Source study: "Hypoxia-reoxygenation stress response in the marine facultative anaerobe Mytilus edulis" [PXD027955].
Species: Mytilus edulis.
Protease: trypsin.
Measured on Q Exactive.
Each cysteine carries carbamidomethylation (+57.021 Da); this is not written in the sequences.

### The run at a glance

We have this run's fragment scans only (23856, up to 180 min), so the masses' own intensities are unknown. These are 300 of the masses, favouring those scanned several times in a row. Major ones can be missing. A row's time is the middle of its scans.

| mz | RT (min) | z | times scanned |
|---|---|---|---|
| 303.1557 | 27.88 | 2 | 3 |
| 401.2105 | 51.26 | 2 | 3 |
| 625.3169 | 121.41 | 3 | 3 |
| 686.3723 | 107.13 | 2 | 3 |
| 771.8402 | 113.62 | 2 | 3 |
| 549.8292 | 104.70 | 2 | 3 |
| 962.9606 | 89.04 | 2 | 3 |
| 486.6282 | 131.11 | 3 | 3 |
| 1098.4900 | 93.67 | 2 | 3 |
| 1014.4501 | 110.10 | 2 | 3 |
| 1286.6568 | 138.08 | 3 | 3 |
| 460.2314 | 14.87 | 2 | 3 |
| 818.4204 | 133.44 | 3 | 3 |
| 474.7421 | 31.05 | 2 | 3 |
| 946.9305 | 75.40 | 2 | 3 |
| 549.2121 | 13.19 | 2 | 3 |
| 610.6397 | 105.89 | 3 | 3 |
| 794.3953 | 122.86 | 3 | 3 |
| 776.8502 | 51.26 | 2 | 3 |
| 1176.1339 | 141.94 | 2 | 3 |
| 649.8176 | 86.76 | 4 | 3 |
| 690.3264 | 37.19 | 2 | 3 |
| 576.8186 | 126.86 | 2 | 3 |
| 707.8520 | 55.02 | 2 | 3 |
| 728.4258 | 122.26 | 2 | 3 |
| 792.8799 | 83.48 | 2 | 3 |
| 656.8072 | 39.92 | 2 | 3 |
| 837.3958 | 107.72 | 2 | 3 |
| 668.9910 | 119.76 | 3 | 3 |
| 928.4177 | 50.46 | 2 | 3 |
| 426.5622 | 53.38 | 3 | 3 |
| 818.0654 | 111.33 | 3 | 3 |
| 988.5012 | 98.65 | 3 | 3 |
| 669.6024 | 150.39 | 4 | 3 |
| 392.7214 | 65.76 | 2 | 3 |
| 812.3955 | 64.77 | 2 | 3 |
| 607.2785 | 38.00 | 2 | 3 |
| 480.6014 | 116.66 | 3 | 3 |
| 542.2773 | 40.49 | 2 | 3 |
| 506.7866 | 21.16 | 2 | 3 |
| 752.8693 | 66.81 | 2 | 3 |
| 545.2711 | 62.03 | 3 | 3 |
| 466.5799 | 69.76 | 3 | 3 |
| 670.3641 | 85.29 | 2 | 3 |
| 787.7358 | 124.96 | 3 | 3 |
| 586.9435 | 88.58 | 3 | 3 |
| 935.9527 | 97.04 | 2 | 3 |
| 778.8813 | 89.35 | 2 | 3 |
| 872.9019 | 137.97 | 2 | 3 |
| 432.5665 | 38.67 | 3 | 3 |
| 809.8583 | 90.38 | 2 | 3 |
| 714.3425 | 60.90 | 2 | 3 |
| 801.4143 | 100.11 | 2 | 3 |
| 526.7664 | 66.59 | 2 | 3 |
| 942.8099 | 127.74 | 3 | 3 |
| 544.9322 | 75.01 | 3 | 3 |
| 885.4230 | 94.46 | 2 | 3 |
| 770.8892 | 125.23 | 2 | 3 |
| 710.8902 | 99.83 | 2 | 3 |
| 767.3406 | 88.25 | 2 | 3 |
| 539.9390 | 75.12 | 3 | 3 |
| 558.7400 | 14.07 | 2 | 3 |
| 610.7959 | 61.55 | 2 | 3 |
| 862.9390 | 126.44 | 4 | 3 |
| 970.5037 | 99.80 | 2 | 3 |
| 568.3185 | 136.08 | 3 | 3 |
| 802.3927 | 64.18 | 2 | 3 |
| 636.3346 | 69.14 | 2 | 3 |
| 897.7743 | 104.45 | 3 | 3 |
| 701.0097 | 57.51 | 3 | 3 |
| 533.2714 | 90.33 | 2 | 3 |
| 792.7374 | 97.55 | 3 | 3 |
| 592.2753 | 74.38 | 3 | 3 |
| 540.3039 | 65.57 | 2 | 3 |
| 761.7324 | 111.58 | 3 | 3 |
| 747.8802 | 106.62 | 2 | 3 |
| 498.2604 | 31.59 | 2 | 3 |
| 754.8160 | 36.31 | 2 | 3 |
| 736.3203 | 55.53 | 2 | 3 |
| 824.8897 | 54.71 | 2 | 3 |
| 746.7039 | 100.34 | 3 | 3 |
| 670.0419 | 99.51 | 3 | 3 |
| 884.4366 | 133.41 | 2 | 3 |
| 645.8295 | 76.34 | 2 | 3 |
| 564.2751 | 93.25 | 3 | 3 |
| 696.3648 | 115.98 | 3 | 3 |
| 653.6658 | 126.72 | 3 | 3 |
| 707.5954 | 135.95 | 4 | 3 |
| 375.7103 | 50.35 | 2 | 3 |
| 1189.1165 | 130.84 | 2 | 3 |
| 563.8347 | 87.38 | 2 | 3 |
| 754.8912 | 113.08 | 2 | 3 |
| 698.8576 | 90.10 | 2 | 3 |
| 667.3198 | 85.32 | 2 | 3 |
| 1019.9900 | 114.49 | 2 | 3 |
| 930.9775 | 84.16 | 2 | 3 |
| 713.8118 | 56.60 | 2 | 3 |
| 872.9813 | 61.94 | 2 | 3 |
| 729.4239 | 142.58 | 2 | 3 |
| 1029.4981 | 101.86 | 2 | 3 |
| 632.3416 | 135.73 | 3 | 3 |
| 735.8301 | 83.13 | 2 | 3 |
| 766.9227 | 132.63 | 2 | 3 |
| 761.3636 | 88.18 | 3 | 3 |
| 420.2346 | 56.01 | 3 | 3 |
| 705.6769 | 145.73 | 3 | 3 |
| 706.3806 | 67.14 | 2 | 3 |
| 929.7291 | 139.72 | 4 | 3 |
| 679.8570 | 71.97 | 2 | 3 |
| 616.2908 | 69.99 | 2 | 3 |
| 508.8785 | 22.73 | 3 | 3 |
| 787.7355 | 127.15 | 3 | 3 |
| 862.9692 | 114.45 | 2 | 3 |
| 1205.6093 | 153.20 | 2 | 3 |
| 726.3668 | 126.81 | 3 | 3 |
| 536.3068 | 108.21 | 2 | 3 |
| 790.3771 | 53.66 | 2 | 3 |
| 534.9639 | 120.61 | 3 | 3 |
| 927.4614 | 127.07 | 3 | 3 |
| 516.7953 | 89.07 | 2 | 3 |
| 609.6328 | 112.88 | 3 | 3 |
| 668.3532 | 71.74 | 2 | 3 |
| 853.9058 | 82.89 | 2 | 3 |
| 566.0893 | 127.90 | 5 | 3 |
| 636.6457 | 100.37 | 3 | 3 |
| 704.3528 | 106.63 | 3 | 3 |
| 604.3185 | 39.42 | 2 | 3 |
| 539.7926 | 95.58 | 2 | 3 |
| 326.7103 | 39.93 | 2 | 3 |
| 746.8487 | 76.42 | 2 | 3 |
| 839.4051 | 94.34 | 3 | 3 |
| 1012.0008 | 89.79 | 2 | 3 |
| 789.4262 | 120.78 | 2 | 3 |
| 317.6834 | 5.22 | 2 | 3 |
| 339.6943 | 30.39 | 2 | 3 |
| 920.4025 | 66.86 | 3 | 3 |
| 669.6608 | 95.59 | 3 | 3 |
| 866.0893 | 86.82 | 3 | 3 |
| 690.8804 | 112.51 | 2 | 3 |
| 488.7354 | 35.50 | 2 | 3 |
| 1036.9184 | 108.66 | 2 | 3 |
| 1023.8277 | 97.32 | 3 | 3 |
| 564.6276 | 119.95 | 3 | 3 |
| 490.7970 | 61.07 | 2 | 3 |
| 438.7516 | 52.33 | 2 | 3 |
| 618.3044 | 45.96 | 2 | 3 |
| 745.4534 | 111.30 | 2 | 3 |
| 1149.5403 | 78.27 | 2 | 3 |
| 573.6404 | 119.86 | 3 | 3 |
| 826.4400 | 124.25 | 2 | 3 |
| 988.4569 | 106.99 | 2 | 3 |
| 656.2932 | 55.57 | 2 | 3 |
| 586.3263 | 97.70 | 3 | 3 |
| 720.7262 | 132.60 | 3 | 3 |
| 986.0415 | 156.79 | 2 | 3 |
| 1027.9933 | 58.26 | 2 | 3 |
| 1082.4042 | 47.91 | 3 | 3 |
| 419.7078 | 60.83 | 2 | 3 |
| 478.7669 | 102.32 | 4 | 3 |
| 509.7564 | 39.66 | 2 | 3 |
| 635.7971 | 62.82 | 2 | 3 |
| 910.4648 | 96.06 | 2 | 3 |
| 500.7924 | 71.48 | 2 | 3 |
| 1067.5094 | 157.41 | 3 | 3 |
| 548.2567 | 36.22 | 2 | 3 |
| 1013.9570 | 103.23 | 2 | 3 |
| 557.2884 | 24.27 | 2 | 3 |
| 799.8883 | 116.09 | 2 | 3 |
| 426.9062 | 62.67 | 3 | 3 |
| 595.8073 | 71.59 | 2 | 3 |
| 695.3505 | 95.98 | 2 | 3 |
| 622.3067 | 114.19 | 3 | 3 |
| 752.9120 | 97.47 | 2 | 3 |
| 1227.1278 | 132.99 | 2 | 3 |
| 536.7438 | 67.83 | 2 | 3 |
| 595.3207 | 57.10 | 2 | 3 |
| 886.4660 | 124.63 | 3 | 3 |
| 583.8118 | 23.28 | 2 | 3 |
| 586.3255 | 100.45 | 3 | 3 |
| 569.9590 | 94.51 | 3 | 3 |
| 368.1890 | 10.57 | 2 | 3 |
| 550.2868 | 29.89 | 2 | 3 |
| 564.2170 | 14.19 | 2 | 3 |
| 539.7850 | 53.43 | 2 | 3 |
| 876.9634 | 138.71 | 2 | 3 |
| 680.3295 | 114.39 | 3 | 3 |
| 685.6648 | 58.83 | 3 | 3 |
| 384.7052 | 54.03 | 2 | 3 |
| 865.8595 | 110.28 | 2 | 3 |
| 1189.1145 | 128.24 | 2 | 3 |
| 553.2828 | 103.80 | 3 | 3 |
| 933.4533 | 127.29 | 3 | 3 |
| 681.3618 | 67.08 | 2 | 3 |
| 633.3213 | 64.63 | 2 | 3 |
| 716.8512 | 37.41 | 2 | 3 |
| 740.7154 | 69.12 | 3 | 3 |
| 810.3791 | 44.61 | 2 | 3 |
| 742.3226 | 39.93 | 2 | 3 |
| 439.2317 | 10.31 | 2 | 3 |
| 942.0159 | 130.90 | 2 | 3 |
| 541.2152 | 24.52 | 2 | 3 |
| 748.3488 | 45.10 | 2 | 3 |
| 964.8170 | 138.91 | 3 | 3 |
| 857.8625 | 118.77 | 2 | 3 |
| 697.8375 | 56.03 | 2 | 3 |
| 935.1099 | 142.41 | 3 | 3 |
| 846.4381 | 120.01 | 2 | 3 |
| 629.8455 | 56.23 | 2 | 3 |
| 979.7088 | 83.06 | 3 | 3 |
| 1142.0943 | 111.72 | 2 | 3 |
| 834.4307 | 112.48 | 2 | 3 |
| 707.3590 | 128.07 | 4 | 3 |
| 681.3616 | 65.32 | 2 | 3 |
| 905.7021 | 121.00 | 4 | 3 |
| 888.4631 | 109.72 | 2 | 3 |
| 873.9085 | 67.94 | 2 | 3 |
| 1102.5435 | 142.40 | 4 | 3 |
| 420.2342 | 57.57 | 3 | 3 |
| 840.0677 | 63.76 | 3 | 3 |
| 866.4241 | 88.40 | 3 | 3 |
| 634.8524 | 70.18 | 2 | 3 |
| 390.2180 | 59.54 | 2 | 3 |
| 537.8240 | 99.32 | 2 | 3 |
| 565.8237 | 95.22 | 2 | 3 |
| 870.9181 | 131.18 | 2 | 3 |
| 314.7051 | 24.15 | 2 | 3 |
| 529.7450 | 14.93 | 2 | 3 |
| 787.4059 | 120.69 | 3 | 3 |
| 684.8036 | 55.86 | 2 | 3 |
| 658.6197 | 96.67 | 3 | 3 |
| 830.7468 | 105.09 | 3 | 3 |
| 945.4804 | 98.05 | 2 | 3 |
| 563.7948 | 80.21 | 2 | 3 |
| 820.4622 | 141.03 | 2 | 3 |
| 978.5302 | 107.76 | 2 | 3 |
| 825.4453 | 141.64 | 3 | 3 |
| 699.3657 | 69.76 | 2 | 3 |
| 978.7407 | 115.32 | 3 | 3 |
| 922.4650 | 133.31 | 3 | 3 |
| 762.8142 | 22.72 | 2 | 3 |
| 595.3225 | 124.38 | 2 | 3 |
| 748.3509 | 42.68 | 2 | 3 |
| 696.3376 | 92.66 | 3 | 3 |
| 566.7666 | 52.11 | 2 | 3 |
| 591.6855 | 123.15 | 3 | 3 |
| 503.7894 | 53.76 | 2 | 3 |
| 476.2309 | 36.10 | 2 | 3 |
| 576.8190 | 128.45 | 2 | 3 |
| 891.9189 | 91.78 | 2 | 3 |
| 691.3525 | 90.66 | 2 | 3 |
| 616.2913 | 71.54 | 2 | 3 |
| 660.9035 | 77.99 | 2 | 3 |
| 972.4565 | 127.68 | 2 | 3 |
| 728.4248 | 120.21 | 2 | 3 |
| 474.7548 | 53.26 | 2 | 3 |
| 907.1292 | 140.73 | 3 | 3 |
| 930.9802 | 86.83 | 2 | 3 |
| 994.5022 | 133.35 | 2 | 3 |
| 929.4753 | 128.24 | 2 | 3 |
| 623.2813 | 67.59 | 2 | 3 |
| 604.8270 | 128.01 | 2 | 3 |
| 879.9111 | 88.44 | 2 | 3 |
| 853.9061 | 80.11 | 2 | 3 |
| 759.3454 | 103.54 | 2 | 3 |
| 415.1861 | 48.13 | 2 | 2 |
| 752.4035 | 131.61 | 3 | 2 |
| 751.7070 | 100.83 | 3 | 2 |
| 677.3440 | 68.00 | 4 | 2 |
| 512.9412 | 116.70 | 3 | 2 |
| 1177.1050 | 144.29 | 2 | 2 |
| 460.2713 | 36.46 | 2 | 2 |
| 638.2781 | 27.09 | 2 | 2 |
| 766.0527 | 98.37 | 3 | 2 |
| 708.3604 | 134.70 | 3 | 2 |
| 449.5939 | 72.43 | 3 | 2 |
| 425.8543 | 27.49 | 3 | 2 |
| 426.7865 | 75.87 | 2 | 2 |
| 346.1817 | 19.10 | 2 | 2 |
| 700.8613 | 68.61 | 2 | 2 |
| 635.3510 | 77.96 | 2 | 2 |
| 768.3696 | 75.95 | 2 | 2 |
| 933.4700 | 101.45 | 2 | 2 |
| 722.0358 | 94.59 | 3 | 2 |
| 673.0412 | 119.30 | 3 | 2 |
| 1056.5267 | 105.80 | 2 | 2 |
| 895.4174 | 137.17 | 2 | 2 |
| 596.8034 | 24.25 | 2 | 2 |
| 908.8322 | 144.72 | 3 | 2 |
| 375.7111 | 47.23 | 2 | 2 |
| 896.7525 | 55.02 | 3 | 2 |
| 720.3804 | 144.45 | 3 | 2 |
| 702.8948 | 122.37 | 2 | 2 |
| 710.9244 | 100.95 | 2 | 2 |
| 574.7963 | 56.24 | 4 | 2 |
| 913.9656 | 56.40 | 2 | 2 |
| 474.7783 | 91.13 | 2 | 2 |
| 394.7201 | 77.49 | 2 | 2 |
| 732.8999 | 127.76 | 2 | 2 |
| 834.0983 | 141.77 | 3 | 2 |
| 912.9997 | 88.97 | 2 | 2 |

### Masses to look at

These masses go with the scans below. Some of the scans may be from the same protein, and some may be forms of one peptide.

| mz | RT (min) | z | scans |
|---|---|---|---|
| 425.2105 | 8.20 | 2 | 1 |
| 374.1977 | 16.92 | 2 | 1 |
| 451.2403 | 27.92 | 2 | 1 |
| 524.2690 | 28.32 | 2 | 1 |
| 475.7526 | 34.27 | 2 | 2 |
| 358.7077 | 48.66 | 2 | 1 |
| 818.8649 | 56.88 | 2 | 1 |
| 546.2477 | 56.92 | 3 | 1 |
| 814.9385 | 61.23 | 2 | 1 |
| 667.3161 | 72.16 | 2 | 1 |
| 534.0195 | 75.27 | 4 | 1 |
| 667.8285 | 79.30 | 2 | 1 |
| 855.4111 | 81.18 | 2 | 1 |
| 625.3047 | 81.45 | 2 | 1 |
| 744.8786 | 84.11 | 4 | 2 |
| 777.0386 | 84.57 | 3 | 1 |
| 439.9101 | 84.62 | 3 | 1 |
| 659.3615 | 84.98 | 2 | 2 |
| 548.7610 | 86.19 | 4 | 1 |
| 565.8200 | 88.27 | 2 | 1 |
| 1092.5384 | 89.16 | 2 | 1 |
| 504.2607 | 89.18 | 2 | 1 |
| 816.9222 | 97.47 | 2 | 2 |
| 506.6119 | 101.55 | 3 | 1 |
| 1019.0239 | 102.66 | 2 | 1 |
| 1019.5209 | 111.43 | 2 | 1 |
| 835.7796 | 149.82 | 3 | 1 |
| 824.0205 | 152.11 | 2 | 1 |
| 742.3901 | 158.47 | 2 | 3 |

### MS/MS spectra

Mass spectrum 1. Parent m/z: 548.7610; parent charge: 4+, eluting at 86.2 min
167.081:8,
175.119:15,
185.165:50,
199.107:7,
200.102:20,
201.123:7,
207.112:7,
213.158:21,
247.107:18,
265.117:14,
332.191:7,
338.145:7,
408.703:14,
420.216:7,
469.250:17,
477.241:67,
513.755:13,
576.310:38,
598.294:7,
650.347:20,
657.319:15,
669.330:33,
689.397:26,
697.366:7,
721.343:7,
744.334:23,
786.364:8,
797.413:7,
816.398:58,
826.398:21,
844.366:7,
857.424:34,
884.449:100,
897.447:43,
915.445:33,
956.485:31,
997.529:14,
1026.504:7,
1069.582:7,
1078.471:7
Ion assignments: 332.191 = y3 +ANK; 469.250 = y4 +H; 598.294 = y5 +E; 200.102 = y5+++; 669.330 = y6 +A; 816.398 = y7 +F; 408.703 = y7++; 657.319 = b7; 786.364 = b8 +E; 1078.471 = b10 +EY; 897.447 = y8-H2O; 1026.504 = y9-NH3; 513.755 = y9-NH3++; 338.145 = internal-AEH
Possible peptides:
  AGDEKGVEEYAQVFAEHANK [probable]
From: CTNNA (MEDL_25726, A0A8S3RZT4)

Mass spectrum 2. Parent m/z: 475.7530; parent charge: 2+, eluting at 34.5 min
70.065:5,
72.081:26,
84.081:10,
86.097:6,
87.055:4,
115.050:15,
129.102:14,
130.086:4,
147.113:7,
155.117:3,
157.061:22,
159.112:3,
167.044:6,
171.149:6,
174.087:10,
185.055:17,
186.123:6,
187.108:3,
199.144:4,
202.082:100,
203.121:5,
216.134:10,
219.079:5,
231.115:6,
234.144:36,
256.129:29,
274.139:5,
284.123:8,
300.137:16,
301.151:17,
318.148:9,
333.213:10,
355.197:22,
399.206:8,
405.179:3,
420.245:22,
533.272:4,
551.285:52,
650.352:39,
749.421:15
Ion assignments: 147.113 = y1 +K; 234.144 = y2 +S; 333.213 = y3 +V; 420.245 = y4 +S; 551.285 = y5 +M; 650.352 = y6 +V; 749.421 = y7 +V; 202.082 = b2 +SN; 301.151 = b3 +V; 129.102 = y1-H2O; 130.086 = y1-NH3; 216.134 = y2-H2O; 533.272 = y5-H2O; 185.055 = b2-NH3; 284.123 = b3-NH3; 174.087 = a2; 159.112 = internal-SV-CO; 171.149 = internal-VV-CO; 187.108 = internal-SV; 199.144 = internal-VV; 203.121 = internal-VM-CO; 219.079 = internal-MS; 231.115 = internal-VM; 256.129 = internal-SVS-H2O; 274.139 = internal-SVS; 300.137 = internal-VMS-H2O; 318.148 = internal-VMS; 405.179 = internal-MSVS; 72.081 = imm V; 84.081 = imm K-NH3; 87.055 = imm N
Possible peptides:
  SNVVMSVSK [secure]
From: ATP8 (F8R4Z3)

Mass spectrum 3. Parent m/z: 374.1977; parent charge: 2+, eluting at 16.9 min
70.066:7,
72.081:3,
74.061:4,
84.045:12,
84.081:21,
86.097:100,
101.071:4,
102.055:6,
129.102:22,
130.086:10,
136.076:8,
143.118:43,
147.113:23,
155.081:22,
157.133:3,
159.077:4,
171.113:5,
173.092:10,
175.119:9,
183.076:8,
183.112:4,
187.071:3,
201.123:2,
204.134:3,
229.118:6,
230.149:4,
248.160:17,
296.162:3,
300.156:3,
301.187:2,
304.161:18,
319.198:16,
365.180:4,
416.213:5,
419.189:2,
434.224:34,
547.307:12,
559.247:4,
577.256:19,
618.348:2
Ion assignments: 147.113 = y1 +K; 248.160 = y2 +T; 319.198 = y3 +A; 434.224 = y4 +D; 547.307 = y5 +L; 618.348 = y6 +A; 129.102 = y1-H2O; 130.086 = y1-NH3; 230.149 = y2-H2O; 301.187 = y3-H2O; 416.213 = y4-H2O; 183.076 = b2-H2O; 296.162 = b3-H2O; 102.055 = a1; 173.092 = a2; 159.077 = internal-DA-CO; 187.071 = internal-DA; 201.123 = internal-LD-CO; 229.118 = internal-LD; 300.156 = internal-ALD; 74.061 = imm T; 84.045 = imm E-H2O; 84.081 = imm K-NH3; 86.097 = imm L/I
Possible peptides:
  EALDATK [secure]
From: ATP synthase subunit b (MEDL_26226, A0A8S3S1F7)

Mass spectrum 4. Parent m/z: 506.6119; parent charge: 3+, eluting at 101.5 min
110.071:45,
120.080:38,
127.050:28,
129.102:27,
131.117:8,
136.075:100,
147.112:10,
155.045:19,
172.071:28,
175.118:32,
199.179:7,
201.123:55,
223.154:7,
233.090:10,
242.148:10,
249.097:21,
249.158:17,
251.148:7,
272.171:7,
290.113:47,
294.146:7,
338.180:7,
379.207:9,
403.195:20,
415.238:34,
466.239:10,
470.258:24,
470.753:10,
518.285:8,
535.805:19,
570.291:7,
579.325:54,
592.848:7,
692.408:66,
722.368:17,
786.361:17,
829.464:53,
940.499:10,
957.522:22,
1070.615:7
Ion assignments: 175.118 = y1 +R; 338.180 = y2 +Y; 466.239 = y3 +Q; 579.325 = y4 +L; 692.408 = y5 +L; 829.464 = y6 +H; 415.238 = y6++; 957.522 = y7 +Q; 1070.615 = y8 +L; 535.805 = y8++; 172.071 = b2 +GN; 470.258 = b8++; 940.499 = y7-NH3; 470.753 = y7-NH3++; 155.045 = b2-NH3; 518.285 = b9-NH3++; 223.154 = internal-HL-CO; 242.148 = internal-LQ; 251.148 = internal-HL; 379.207 = internal-LQH; 110.071 = imm H; 136.075 = imm Y
Possible peptides:
  GNYLLQHLLQYR [secure]
From: Protein ABHD16A,Protein ABHD16B (MEDL_22291, A0A8S3RP73)

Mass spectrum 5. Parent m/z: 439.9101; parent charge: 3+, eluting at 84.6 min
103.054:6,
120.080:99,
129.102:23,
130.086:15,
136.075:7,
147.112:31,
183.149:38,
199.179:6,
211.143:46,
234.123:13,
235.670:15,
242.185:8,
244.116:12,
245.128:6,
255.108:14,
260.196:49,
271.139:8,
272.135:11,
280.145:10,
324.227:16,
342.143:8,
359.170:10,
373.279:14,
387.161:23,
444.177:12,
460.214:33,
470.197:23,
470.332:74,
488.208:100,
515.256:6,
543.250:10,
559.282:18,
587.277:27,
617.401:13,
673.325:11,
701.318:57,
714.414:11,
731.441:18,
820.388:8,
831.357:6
Ion assignments: 147.112 = y1 +K; 260.196 = y2 +L; 373.279 = y3 +I; 470.332 = y4 +P; 235.670 = y4++; 617.401 = y5 +F; 731.441 = y6 +N; 272.135 = b2 +DR; 387.161 = b3 +D; 488.208 = b4 +T; 587.277 = b5 +V; 701.318 = b6 +N; 129.102 = y1-H2O; 130.086 = y1-NH3; 242.185 = y2-H2O; 714.414 = y6-NH3; 255.108 = b2-NH3; 470.197 = b4-H2O; 831.357 = b7-NH3; 359.170 = a3; 460.214 = a4; 559.282 = a5; 673.325 = a6; 183.149 = internal-PI-CO; 211.143 = internal-PI; 245.128 = internal-FP; 324.227 = internal-PIL; 120.080 = imm F
Possible peptides:
  DRDTVNFPILK [secure]
From: ATP synthase subunit b (MEDL_26226, A0A8S3S1F7)

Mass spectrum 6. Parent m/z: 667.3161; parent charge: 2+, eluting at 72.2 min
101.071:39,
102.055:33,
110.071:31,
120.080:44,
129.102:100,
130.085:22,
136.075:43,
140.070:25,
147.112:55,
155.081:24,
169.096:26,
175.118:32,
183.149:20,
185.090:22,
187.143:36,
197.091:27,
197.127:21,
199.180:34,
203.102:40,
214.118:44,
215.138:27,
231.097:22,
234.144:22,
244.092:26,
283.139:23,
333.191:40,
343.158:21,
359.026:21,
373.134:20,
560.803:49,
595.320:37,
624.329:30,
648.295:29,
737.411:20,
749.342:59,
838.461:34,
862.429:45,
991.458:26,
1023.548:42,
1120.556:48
Ion assignments: 147.112 = y1 +K; 333.191 = y2 +W; 648.295 = y5 +ADE; 749.342 = y6 +T; 862.429 = y7 +L; 991.458 = y8 +E; 214.118 = b2 +VN; 343.158 = b3 +E; 129.102 = y1-H2O; 130.085 = y1-NH3; 197.091 = b2-NH3; 373.134 = internal-NEE; 102.055 = imm E
Possible peptides:
  VNEELTADEWK [secure]
From: Kinesin-like protein (MEDL_40370, A0A8S3TA02)

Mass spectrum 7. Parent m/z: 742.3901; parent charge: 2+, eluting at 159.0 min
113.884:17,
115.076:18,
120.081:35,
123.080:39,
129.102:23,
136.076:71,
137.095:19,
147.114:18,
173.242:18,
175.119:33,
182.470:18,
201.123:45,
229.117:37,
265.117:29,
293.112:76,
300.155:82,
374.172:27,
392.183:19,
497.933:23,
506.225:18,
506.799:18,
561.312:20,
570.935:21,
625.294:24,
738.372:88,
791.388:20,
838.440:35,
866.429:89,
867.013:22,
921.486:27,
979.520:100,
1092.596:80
Ion assignments: 175.119 = y1 +R; 625.294 = y5; 738.372 = y6 +L; 866.429 = y7 +Q; 979.520 = y8 +L; 1092.596 = y9 +L; 293.112 = b2 +EY; 392.183 = b3 +V; 374.172 = b3-H2O; 265.117 = a2; 136.076 = imm Y
Possible peptides:
  EYVLLQLEASYR [secure]
From: ATP synthase subunit b (MEDL_26226, A0A8S3S1F7)

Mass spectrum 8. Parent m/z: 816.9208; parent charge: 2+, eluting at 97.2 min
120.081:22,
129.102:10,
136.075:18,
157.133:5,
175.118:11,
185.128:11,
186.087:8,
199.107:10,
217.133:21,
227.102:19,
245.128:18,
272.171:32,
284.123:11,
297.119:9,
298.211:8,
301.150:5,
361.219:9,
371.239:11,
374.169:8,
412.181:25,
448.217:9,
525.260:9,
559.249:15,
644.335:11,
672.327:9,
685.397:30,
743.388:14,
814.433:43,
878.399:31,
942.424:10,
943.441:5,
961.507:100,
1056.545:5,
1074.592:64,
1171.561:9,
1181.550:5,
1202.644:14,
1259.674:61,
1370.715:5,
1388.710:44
Ion assignments: 175.118 = y1 +R; 272.171 = y2 +P; 371.239 = y3 +V; 685.397 = y6 +SQV; 814.433 = y7 +E; 961.507 = y8 +F; 1074.592 = y9 +I; 1202.644 = y10 +Q; 1259.674 = y11 +G; 1388.710 = y12 +E; 743.388 = y13++ +P; 245.128 = b2 +FP; 374.169 = b3 +E; 559.249 = b5 +GQ; 672.327 = b6 +I; 217.133 = a2; 644.335 = a6; 186.087 = internal-GQ; 199.107 = internal-PE-CO; 227.102 = internal-PE; 284.123 = internal-PEG; 412.181 = internal-PEGQ; 120.081 = imm F
Possible peptides:
  FPEGQIFESQVVPR [secure]
From: Ig-like domain-containing protein (MEDL_46738, A0A8S3TW36)

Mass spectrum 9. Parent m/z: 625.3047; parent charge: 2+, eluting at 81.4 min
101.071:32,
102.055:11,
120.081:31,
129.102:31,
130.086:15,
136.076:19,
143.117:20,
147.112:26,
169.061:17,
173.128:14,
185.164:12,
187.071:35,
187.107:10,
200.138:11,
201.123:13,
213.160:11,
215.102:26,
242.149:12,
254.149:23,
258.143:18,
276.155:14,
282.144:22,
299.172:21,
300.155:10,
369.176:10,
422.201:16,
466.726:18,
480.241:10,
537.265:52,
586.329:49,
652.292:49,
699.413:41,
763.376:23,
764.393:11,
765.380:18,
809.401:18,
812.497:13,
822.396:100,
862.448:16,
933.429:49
Ion assignments: 147.112 = y1 +K; 276.155 = y2 +E; 480.241 = y4 +GF; 537.265 = y5 +G; 652.292 = y6 +D; 765.380 = y7 +L; 822.396 = y8 +G; 187.071 = b2 +EG; 300.155 = b3 +L; 129.102 = y1-H2O; 130.086 = y1-NH3; 258.143 = y2-H2O; 933.429 = y9-NH3; 466.726 = y9-H2O++; 169.061 = b2-H2O; 282.144 = b3-H2O; 102.055 = a1; 242.149 = internal-LQ; 299.172 = internal-GLQ; 101.071 = imm Q; 120.081 = imm F
Possible peptides:
  EGLQGLDGGFEK [secure]
From: ATP8 (F8R4Z3)

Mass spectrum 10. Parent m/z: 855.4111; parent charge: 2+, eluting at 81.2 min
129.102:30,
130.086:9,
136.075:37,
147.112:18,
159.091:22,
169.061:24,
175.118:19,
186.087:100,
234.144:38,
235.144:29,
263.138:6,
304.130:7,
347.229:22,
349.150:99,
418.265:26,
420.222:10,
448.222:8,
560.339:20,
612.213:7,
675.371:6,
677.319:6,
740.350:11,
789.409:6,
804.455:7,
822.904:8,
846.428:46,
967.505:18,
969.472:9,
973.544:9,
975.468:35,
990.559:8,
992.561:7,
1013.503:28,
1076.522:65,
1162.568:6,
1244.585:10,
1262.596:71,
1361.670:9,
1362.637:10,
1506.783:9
Ion assignments: 147.112 = y1 +K; 234.144 = y2 +S; 347.229 = y3 +L; 418.265 = y4 +A; 560.339 = y6 +AA; 675.371 = y7 +D; 789.409 = y8 +N; 846.428 = y9 +G; 975.468 = y10 +E; 1076.522 = y11 +T; 1262.596 = y12 +W; 1361.670 = y13 +V; 186.087 = b2 +GQ; 349.150 = b3 +Y; 448.222 = b4 +V; 129.102 = y1-H2O; 130.086 = y1-NH3; 1244.585 = y12-H2O; 169.061 = b2-NH3; 420.222 = a4; 235.144 = internal-YV-CO; 263.138 = internal-YV; 136.075 = imm Y; 159.091 = imm W
Possible peptides:
  GQYVWTEGNDAAALSK [secure]
From: E4.2.1.2A (MEDL_34923, A0A8S3SXM3)

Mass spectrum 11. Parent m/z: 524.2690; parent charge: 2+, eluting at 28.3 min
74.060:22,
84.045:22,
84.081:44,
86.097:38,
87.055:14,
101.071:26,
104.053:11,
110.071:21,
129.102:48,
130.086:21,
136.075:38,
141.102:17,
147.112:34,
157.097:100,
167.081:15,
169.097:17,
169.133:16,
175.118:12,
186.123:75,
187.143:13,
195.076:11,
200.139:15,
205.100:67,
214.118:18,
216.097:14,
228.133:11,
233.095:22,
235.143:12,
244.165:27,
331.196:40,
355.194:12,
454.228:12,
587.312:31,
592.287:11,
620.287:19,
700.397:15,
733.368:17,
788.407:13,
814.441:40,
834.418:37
Ion assignments: 147.112 = y1 +K; 331.196 = y3 +PS; 620.287 = y6 +DSS; 733.368 = y7 +I; 834.418 = y8 +T; 214.118 = b2 +NV; 129.102 = y1-H2O; 130.086 = y1-NH3; 87.055 = a1; 186.123 = a2; 74.060 = imm T; 84.081 = imm K-NH3; 86.097 = imm L/I
Possible peptides:
  NVTIDSSPSK [secure]
From: TBC1D8_9 (MEDL_35281, A0A8S3SZ06)

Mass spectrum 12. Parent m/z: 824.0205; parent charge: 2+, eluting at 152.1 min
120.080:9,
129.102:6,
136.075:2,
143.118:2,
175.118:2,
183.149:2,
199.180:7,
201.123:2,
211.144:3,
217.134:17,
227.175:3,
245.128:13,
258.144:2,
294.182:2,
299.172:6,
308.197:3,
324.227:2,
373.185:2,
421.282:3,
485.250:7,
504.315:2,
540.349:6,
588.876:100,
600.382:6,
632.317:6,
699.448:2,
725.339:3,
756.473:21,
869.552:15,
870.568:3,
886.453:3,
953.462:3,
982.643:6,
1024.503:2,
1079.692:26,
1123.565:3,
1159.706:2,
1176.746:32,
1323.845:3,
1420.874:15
Ion assignments: 175.118 = y1 +R; 600.382 = y5; 699.448 = y6 +V; 756.473 = y7 +G; 869.552 = y8 +L; 982.643 = y9 +L; 1079.692 = y10 +P; 540.349 = y10++; 1176.746 = y11 +P; 588.876 = y11++; 1420.874 = y13 +PF; 227.175 = b2 +LI; 324.227 = b3 +P; 1159.706 = y11-NH3; 199.180 = a2; 183.149 = internal-IP-CO; 211.144 = internal-IP; 217.134 = internal-PF-CO; 245.128 = internal-PF; 308.197 = internal-PPL; 421.282 = internal-PPLL; 120.080 = imm F
Possible peptides:
  LIPFPPLLGVILQAR [secure]
From: Uncharacterized protein (MEDL_68361, A0A8S3VGG7)

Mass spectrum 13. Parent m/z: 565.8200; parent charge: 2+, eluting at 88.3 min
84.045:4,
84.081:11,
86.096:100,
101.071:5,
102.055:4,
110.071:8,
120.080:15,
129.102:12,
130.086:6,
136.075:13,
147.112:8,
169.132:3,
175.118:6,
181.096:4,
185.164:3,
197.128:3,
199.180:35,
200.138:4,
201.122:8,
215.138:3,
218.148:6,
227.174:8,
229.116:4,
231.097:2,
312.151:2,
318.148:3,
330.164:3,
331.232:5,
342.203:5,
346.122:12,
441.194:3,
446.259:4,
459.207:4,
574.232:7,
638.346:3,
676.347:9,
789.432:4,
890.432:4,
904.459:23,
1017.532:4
Ion assignments: 147.112 = y1 +K; 218.148 = y2 +A; 331.232 = y3 +I; 446.259 = y4 +D; 676.347 = y6 +TE; 789.432 = y7 +I; 904.459 = y8 +D; 227.174 = b2 +II; 342.203 = b3 +D; 129.102 = y1-H2O; 130.086 = y1-NH3; 200.138 = y2-H2O; 201.122 = y2-NH3; 330.164 = y6-NH3++; 199.180 = a2; 197.128 = internal-IT-H2O; 215.138 = internal-IT; 229.116 = internal-ID; 231.097 = internal-TE; 346.122 = internal-TED; 459.207 = internal-DITE; 84.045 = imm E-H2O; 84.081 = imm K-NH3; 86.096 = imm L/I; 102.055 = imm E
Possible peptides:
  IIDITEDIAK [secure]
From: TBC1D8_9 (MEDL_35281, A0A8S3SZ06)

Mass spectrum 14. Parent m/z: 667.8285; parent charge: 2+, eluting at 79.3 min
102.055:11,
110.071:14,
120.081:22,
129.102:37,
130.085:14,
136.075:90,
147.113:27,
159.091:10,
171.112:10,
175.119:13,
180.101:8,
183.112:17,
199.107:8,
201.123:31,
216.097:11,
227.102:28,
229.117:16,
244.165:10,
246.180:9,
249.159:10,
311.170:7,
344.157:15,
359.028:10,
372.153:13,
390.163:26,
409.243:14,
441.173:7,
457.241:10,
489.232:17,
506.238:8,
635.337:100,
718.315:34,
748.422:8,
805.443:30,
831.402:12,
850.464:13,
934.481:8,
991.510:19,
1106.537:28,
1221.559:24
Ion assignments: 147.113 = y1 +K; 246.180 = y2 +V; 409.243 = y3 +Y; 635.337 = y5 +PE; 748.422 = y6 +L; 805.443 = y7 +G; 934.481 = y8 +E; 991.510 = y9 +G; 1106.537 = y10 +N[Deamidated]; 1221.559 = y11 +D; 229.117 = b2 +ID; 129.102 = y1-H2O; 130.085 = y1-NH3; 201.123 = a2; 171.112 = internal-GL; 199.107 = internal-PE-CO; 227.102 = internal-PE; 372.153 = internal-PEY-H2O; 390.163 = internal-PEY; 489.232 = internal-PEYV; 102.055 = imm E; 136.075 = imm Y
Possible peptides:
  IDN[Deamidated]GEGLPEYVK [secure]
From: E4.2.1.2A (MEDL_34923, A0A8S3SXM3)

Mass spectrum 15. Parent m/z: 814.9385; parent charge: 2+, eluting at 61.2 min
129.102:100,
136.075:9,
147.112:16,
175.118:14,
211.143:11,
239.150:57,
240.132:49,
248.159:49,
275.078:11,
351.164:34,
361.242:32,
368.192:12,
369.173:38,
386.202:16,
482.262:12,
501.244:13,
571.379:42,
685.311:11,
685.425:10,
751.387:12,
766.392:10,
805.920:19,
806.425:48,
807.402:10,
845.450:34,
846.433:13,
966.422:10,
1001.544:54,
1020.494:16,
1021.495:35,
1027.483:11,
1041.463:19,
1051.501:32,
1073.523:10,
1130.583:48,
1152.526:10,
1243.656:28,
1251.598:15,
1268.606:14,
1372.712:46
Ion assignments: 147.112 = y1 +K; 248.159 = y2 +T; 361.242 = y3 +I; 571.379 = y5 +PI; 685.425 = y6 +N; 845.450 = y7 +C; 1001.544 = y9 +GV; 1130.583 = y10 +E; 1243.656 = y11 +L; 1372.712 = y12 +E; 386.202 = b3 +QKE; 1268.606 = b11; 129.102 = y1-H2O; 239.150 = b2-H2O; 240.132 = b2-NH3; 368.192 = b3-H2O; 369.173 = b3-NH3; 482.262 = b4-NH3; 1041.463 = b9-NH3; 1251.598 = b11-NH3; 805.920 = precursor-H2O++; 806.425 = precursor-NH3++; 211.143 = internal-PI; 275.078 = internal-CN
Possible peptides:
  QKELEGVCNPIITK [secure]
From: HSPA1s (MEDL_58909, A0A8S3UNB4)

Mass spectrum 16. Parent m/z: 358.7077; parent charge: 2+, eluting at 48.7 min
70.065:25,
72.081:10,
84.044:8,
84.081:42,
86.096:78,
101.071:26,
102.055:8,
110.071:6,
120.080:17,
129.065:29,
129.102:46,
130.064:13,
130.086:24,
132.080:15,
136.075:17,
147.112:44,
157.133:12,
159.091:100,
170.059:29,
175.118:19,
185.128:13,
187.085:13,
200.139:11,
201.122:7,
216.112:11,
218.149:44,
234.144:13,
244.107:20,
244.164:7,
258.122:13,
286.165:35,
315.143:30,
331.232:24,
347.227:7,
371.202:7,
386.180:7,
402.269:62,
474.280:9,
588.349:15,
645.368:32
Ion assignments: 147.112 = y1 +K; 218.149 = y2 +A; 331.232 = y3 +L; 402.269 = y4 +A; 588.349 = y5 +W; 645.368 = y6 +G; 129.065 = b2 +AG; 315.143 = b3 +W; 386.180 = b4 +A; 129.102 = y1-H2O; 130.086 = y1-NH3; 200.139 = y2-H2O; 201.122 = y2-NH3; 286.165 = y5-NH3++; 101.071 = a2; 157.133 = internal-AL-CO; 185.128 = internal-AL; 216.112 = internal-GW-CO; 244.107 = internal-GW; 258.122 = internal-WA; 84.081 = imm K-NH3; 86.096 = imm L/I; 159.091 = imm W
Possible peptides:
  AGWALAK [secure]
From: a variant or close relative of ATP8 (F8R4Z3)

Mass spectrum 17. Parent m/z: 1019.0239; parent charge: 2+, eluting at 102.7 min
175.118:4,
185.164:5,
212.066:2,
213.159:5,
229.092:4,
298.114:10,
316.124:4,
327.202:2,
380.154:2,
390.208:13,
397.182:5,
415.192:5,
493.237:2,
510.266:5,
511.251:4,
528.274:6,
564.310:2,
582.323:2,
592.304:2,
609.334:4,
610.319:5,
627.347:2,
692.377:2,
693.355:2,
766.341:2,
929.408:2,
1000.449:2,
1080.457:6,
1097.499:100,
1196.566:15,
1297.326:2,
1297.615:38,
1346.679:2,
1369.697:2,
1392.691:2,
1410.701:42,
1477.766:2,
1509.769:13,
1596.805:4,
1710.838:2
Ion assignments: 175.118 = y1 +R; 390.208 = y3 +SQ; 766.341 = y6 +FND; 929.408 = y7 +Y; 1000.449 = y8 +A; 1097.499 = y9 +P; 1196.566 = y10 +V; 1297.615 = y11 +T; 1410.701 = y12 +I; 1509.769 = y13 +V; 1596.805 = y14 +S; 1710.838 = y15 +N; 213.159 = b2 +LV; 327.202 = b3 +N; 528.274 = b5 +NS; 627.347 = b6 +V; 1392.691 = y12-H2O; 510.266 = b5-H2O; 511.251 = b5-NH3; 609.334 = b6-H2O; 610.319 = b6-NH3; 185.164 = a2; 229.092 = internal-NN; 298.114 = internal-NNS-H2O; 316.124 = internal-NNS; 415.192 = internal-VNNS
Possible peptides:
  LVNNSVITVPAYFNDSQR [secure]
From: HSPA1s (MEDL_58909, A0A8S3UNB4)

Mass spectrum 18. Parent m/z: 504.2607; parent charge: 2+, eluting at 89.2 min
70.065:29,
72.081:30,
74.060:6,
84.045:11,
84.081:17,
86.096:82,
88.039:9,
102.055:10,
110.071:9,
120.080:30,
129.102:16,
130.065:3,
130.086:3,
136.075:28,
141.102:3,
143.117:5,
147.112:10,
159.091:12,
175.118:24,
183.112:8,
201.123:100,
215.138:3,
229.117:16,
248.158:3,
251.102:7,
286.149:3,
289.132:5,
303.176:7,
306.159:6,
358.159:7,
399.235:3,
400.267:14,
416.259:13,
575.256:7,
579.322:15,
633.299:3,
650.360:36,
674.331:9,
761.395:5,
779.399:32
Ion assignments: 175.118 = y1 +R; 303.176 = y2 +Q; 416.259 = y3 +L; 579.322 = y4 +Y; 650.360 = y5 +A; 779.399 = y6 +E; 229.117 = b2 +DL; 358.159 = b3 +E; 286.149 = y2-NH3; 399.235 = y3-NH3; 761.395 = y6-H2O; 88.039 = a1; 201.123 = a2; 84.045 = imm E-H2O; 86.096 = imm L/I; 102.055 = imm E; 136.075 = imm Y
Possible peptides:
  DLEAYLQR [secure]
From: CTNNA (MEDL_25726, A0A8S3RZT4)

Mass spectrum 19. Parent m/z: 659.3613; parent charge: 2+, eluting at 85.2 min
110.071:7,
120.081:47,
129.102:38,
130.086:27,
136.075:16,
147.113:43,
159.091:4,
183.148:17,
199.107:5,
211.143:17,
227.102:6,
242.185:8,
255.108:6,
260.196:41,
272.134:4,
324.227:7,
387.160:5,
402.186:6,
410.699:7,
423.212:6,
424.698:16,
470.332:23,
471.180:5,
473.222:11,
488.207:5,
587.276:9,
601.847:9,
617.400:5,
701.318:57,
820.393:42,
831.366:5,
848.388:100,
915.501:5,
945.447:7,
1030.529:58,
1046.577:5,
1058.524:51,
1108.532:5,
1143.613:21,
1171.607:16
Same neutral mass as scan 5, at another charge. The peaks in common include scan 5's b3, b4, b5, b6, y1, y2, y4 and y5.
Ion assignments: 147.113 = y1 +K; 260.196 = y2 +L; 470.332 = y4 +PI; 617.400 = y5 +F; 1046.577 = y9; 601.847 = y10++ +R; 272.134 = b2 +DR; 387.160 = b3 +D; 488.207 = b4 +T; 587.276 = b5 +V; 701.318 = b6 +N; 848.388 = b7 +F; 424.698 = b7++; 945.447 = b8 +P; 473.222 = b8++; 1058.524 = b9 +I; 1171.607 = b10 +L; 129.102 = y1-H2O; 130.086 = y1-NH3; 242.185 = y2-H2O; 255.108 = b2-NH3; 471.180 = b4-NH3; 831.366 = b7-NH3; 820.393 = a7; 1030.529 = a9; 1143.613 = a10; 183.148 = internal-PI-CO; 211.143 = internal-PI; 324.227 = internal-PIL; 120.081 = imm F
Possible peptides:
  DRDTVNFPILK [secure]
From: ATP synthase subunit b (MEDL_26226, A0A8S3S1F7)

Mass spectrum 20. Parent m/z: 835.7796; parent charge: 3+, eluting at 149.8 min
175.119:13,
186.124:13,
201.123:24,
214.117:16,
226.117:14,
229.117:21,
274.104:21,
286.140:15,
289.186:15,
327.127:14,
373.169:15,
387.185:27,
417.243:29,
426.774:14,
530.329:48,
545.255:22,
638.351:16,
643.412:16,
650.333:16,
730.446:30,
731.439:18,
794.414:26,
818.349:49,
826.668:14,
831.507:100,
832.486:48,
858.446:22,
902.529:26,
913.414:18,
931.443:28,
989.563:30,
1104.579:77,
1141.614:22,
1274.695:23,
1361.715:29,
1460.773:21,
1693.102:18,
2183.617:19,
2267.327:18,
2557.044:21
Ion assignments: 289.186 = y3 +AAK; 417.243 = y4 +Q; 530.329 = y5 +I; 643.412 = y6 +L; 730.446 = y7 +S; 902.529 = y9 +AT; 989.563 = y10 +S; 1104.579 = y11 +D; 1274.695 = y13 +GL; 1361.715 = y14 +S; 286.140 = b3 +ADV; 387.185 = b4 +T; 545.255 = b6 +SA; 818.349 = b9 +SGE; 931.443 = b10 +L; 201.123 = y2-NH3; 913.414 = b10-H2O; 229.117 = internal-LD; 274.104 = internal-SGE; 373.169 = internal-SGLD
Possible peptides:
  ADVTSASGELIVSGLDSATSLIQAAK isolated at M+1 [secure]
From: CTNNA (MEDL_25726, A0A8S3RZT4)

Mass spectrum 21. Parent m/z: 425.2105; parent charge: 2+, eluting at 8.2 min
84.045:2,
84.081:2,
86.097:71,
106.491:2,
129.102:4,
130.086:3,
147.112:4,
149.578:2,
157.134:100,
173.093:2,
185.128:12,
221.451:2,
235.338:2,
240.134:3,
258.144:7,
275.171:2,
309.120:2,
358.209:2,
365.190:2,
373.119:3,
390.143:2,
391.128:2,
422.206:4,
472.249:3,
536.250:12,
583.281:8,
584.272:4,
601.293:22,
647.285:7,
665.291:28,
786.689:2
Ion assignments: 147.112 = y1 +K; 275.171 = y2 +Q; 422.206 = y3 +M[Oxidation]; 536.250 = y4 +N; 665.291 = y5 +E; 185.128 = b2 +AI; 129.102 = y1-H2O; 130.086 = y1-NH3; 258.144 = y2-NH3; 358.209 = y3-CH4SO; 472.249 = y4-CH4SO; 601.293 = y5-CH4SO; 647.285 = y5-H2O; 157.134 = a2; 373.119 = internal-ENM[Oxidation]-H2O; 390.143 = internal-NM[Oxidation]Q; 391.128 = internal-ENM[Oxidation]; 84.045 = imm E-H2O; 84.081 = imm K-NH3; 86.097 = imm L/I
Possible peptides:
  AIENM[Oxidation]QK [secure]
From: CTNNA (MEDL_25726, A0A8S3RZT4)

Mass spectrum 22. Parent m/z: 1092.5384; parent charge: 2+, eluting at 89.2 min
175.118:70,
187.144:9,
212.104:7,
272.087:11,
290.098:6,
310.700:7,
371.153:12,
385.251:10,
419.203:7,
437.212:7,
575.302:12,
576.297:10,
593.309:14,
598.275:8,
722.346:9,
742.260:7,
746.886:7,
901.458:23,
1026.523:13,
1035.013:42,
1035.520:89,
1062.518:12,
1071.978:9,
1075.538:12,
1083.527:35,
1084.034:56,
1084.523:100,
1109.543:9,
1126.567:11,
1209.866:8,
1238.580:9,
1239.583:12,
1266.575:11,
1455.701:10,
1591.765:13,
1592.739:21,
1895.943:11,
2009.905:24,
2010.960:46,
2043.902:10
Ion assignments: 175.118 = y1 +R; 437.212 = y3 +FD; 593.309 = y4 +R; 1126.567 = y9; 1455.701 = y12 +AEE; 1035.013 = y18++; 290.098 = b3 +DSS; 1266.575 = b12; 1591.765 = b15 +PID; 419.203 = y3-H2O; 575.302 = y4-H2O; 576.297 = y4-NH3; 901.458 = y7-NH3; 1109.543 = y9-NH3; 1238.580 = y10-NH3; 1026.523 = y18-NH3++; 272.087 = b3-H2O; 371.153 = b4-H2O; 598.275 = b6-H2O; 1083.527 = precursor-H2O++; 1084.034 = precursor-NH3++; 1035.520 = y18++ isotope; 1239.583 = y10-NH3 isotope
Possible peptides:
  DSSVQVLAEEAHPIDRFDR [probable]
From: F-ATPase delta subunit (MEDL_4735, A0A8S3Q2E4)

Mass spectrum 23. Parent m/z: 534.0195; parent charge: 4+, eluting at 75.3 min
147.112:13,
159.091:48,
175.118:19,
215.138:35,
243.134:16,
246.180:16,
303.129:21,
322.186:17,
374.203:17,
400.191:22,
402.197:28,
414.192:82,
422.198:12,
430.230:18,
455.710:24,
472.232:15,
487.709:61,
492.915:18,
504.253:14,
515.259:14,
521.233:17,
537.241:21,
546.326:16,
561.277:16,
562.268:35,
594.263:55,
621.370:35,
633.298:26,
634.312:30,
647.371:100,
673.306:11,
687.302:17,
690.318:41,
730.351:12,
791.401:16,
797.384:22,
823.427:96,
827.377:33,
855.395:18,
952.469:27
Ion assignments: 147.112 = y1 +K; 246.180 = y2 +V; 546.326 = y5 +SNV; 647.371 = y6 +T; 561.277 = b4; 690.318 = b5 +E; 827.377 = b6 +H; 414.192 = b6++; 487.709 = b7++ +M[Oxidation]; 537.241 = b8++ +V; 594.263 = b9++ +N; 687.302 = b10++ +W; 215.138 = internal-IT; 303.129 = internal-TSN; 402.197 = internal-TSNV; 515.259 = internal-NWIT; 159.091 = imm W
Possible peptides:
  RFEQEHM[Oxidation]VNWITSNVVK [secure]
From: ATP synthase subunit b (MEDL_26226, A0A8S3S1F7)

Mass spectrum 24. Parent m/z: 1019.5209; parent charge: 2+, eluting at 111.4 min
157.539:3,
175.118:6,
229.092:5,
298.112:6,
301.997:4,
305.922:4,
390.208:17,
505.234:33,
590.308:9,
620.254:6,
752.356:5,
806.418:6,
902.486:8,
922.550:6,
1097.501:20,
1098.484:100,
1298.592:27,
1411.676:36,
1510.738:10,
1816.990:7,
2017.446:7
Compared with scan 17, the neutral mass is about 0.99 Da heavier. The peaks in common include that scan's y1 and y3. Shifted by that mass: that scan's y9 to 1098.484, y11 to 1298.592, y12 to 1411.676, y13 to 1510.738.
Ion assignments: 175.118 = y1 +R; 390.208 = y3 +SQ; 505.234 = y4 +D; 620.254 = y5 +N[Deamidated]; 1098.484 = y9; 1298.592 = y11 +TV; 1411.676 = y12 +I; 1510.738 = y13 +V; 229.092 = internal-NN
Possible peptides:
  LVNNSVITVPAYFN[Deamidated]DSQR [probable]
From: HSPA1s (MEDL_58909, A0A8S3UNB4)

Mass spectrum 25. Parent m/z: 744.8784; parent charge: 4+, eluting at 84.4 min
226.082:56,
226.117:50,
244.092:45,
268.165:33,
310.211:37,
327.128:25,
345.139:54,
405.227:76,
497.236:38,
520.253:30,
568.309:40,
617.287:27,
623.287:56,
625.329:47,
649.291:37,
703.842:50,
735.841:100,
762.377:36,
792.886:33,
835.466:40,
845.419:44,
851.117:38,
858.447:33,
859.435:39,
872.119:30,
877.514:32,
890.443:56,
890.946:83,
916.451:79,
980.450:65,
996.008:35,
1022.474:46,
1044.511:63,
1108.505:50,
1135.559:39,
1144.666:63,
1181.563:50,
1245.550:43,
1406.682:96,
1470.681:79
Ion assignments: 405.227 = y3 +MVR; 520.253 = y4 +D; 649.291 = y5 +E; 762.377 = y6 +I; 980.450 = y8 +AM[Oxidation]; 1108.505 = y9 +Q; 623.287 = y10++ +H; 1470.681 = y12 +PQ; 735.841 = y12++; 890.443 = y15++ +PVL; 872.119 = y24+++; 845.419 = y7-CH4SO; 916.451 = y8-CH4SO; 1044.511 = y9-CH4SO; 1181.563 = y10-CH4SO; 1406.682 = y12-CH4SO; 703.842 = y12-CH4SO++; 858.447 = y15-CH4SO++; 244.092 = b3-H2O; 345.139 = b4-H2O; 268.165 = internal-PAV; 310.211 = internal-LPV; 497.236 = internal-PAVGGD; 890.946 = y15++ isotope
Possible peptides:
  SSSTPAVGGDKPLPVLPQHQAM[Oxidation]IEDMVR [probable]
From: ATP synthase subunit b (MEDL_26226, A0A8S3S1F7)

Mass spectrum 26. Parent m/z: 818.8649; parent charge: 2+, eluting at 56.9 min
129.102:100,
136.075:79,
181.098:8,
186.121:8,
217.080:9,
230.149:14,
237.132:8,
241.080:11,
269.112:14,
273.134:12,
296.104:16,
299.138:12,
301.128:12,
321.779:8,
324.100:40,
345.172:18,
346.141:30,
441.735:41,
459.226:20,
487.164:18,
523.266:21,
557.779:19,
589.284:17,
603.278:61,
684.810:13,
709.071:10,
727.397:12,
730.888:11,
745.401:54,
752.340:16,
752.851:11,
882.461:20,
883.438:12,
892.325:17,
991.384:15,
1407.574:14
Ion assignments: 269.112 = y2 +YS; 892.325 = y6; 991.384 = y7 +V; 1407.574 = y11; 230.149 = b2 +KT; 345.172 = b3 +D; 745.401 = b7; 882.461 = b8 +H; 441.735 = b8++; 523.266 = b9++ +Y; 603.278 = b10++ +C; 684.810 = b11++ +Y; 727.397 = b7-H2O; 217.080 = internal-TD; 237.132 = internal-VH; 273.134 = internal-HY-CO; 296.104 = internal-YC-CO; 301.128 = internal-HY; 324.100 = internal-YC; 487.164 = internal-YCY; 136.075 = imm Y
Possible peptides:
  KTDTTVVHYCYYS [secure]
From: Apextrin C-terminal domain-containing protein (MEDL_28642, A0A8S3S184)

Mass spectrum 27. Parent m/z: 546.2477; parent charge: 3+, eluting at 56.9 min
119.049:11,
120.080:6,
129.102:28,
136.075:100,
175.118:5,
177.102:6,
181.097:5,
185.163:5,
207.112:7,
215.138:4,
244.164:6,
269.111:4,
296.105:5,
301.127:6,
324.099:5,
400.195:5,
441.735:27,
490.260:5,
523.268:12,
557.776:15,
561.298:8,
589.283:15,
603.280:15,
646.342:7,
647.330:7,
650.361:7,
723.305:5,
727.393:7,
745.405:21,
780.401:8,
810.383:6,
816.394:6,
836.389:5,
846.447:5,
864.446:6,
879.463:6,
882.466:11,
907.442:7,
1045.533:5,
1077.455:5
Same neutral mass as scan 26, at another charge and at about the same time. Recurring here: that scan's b7, b8, b8++, b9++, b10++ and y2.
Ion assignments: 269.111 = y2 +YS; 646.342 = b6; 745.405 = b7 +V; 882.466 = b8 +H; 441.735 = b8++; 1045.533 = b9 +Y; 523.268 = b9++; 603.280 = b10++ +C; 727.393 = b7-H2O; 864.446 = b8-H2O; 296.105 = internal-YC-CO; 301.127 = internal-HY; 324.099 = internal-YC; 400.195 = internal-VHY; 136.075 = imm Y
Possible peptides:
  KTDTTVVHYCYYS [secure]
From: Apextrin C-terminal domain-containing protein (MEDL_28642, A0A8S3S184)

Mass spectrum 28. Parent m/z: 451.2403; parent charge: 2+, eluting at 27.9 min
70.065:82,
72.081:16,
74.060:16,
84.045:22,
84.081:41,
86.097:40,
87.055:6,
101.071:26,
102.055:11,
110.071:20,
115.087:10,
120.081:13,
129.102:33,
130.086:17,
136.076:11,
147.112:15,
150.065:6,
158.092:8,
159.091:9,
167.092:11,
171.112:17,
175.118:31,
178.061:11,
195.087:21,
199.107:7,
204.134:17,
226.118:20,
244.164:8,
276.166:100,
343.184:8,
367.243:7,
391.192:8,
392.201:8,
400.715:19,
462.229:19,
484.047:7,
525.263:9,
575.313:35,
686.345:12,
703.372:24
Ion assignments: 175.118 = y1 +R; 276.166 = y2 +T; 391.192 = y3 +D; 462.229 = y4 +A; 575.313 = y5 +L; 703.372 = y6 +Q; 400.715 = y7++ +P; 199.107 = b2 +TP; 158.092 = y1-NH3; 686.345 = y6-NH3; 343.184 = y6-H2O++; 392.201 = y7-NH3++; 74.060 = a1; 171.112 = a2; 226.118 = internal-PQ; 525.263 = internal-PQLAD; 70.065 = imm P; 84.045 = imm Q-NH3; 86.097 = imm L/I; 101.071 = imm Q
Possible peptides:
  TPQLADTR [secure]
From: Small ribosomal subunit protein eS1 (MEDL_37281, A0A8S3T4V3)

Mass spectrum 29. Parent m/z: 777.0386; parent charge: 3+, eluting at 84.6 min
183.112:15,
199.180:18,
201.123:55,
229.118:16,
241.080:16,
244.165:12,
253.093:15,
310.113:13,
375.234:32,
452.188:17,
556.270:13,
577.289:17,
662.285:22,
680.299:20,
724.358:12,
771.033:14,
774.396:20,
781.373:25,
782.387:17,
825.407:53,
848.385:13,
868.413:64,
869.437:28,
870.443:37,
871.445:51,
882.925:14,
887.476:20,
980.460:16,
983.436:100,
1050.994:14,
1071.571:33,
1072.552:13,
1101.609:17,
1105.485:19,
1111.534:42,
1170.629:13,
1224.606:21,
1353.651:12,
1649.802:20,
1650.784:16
Ion assignments: none made
Possible peptides: unidentified

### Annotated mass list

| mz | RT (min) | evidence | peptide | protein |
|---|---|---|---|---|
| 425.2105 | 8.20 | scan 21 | AIENM[Oxidation]QK | CTNNA (A0A8S3RZT4) |
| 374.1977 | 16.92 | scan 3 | EALDATK | ATP synthase subunit b (A0A8S3S1F7) |
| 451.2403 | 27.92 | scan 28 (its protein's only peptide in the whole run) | TPQLADTR | Small ribosomal subunit protein eS1 (A0A8S3T4V3) (rests on one peptide) |
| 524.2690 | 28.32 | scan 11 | NVTIDSSPSK | TBC1D8_9 (A0A8S3SZ06) |
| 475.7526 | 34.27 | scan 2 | SNVVMSVSK | ATP8 (F8R4Z3) |
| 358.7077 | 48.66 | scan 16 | AGWALAK | a variant or close relative of ATP8 (F8R4Z3) |
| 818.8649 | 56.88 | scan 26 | KTDTTVVHYCYYS | Apextrin C-terminal domain-containing protein (A0A8S3S184) |
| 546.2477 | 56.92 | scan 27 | KTDTTVVHYCYYS | Apextrin C-terminal domain-containing protein (A0A8S3S184) |
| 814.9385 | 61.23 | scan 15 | QKELEGVCNPIITK | HSPA1s (A0A8S3UNB4) |
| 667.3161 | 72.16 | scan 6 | VNEELTADEWK | Kinesin-like protein (A0A8S3TA02) |
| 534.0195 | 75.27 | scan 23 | RFEQEHM[Oxidation]VNWITSNVVK | ATP synthase subunit b (A0A8S3S1F7) |
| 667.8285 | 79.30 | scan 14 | IDN[Deamidated]GEGLPEYVK | E4.2.1.2A (A0A8S3SXM3) |
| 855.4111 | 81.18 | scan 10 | GQYVWTEGNDAAALSK | E4.2.1.2A (A0A8S3SXM3) |
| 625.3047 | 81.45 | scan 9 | EGLQGLDGGFEK | ATP8 (F8R4Z3) |
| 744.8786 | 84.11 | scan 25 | SSSTPAVGGDKPLPVLPQHQAM[Oxidation]IEDMVR | ATP synthase subunit b (A0A8S3S1F7) |
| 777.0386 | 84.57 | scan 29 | no label | - |
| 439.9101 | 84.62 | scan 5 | DRDTVNFPILK | ATP synthase subunit b (A0A8S3S1F7) |
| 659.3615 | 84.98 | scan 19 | DRDTVNFPILK | ATP synthase subunit b (A0A8S3S1F7) |
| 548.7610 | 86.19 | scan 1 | AGDEKGVEEYAQVFAEHANK | CTNNA (A0A8S3RZT4) |
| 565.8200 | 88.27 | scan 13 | IIDITEDIAK | TBC1D8_9 (A0A8S3SZ06) |
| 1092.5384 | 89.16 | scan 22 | DSSVQVLAEEAHPIDRFDR | F-ATPase delta subunit (A0A8S3Q2E4) |
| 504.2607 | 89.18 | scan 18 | DLEAYLQR | CTNNA (A0A8S3RZT4) |
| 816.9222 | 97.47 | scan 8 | FPEGQIFESQVVPR | Ig-like domain-containing protein (A0A8S3TW36) |
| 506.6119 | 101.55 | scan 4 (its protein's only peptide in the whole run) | GNYLLQHLLQYR | Protein ABHD16A,Protein ABHD16B (A0A8S3RP73) (rests on one peptide) |
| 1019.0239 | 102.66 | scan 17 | LVNNSVITVPAYFNDSQR | HSPA1s (A0A8S3UNB4) |
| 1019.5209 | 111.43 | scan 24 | LVNNSVITVPAYFN[Deamidated]DSQR | HSPA1s (A0A8S3UNB4) |
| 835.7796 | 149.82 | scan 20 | ADVTSASGELIVSGLDSATSLIQAAK isolated at M+1 | CTNNA (A0A8S3RZT4) |
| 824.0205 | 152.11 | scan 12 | LIPFPPLLGVILQAR | Uncharacterized protein (A0A8S3VGG7) |
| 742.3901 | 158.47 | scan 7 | EYVLLQLEASYR | ATP synthase subunit b (A0A8S3S1F7) |

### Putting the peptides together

- Scans 1, 18, 20 and 21: 4 peptides of CTNNA (MEDL_25726, A0A8S3RZT4). These scans cover residues 278-284, 321-340, 688-695 and 711-736 of its 817 residues.
- Scans 2, 9 and 16: 3 peptides of ATP8 (F8R4Z3) or of its close relatives.
- Scans 3, 5, 7, 19, 23 and 25: 5 peptides of ATP synthase subunit b (MEDL_26226, A0A8S3S1F7). These scans cover residues 30-57, 69-79, 192-198, 206-217 and 243-259 of its 288 residues.
- Scans 10 and 14: 2 peptides of E4.2.1.2A (MEDL_34923, A0A8S3SXM3). These scans cover residues 258-273 and 544-555 of its 658 residues.
- Scans 11 and 13: 2 peptides of TBC1D8_9 (MEDL_35281, A0A8S3SZ06). These scans cover residues 1158-1167 and 1256-1265 of its 1288 residues.
- Scans 15, 17 and 24: 2 peptides of HSPA1s (MEDL_58909, A0A8S3UNB4). These scans cover residues 308-325 and 766-779 of its 823 residues.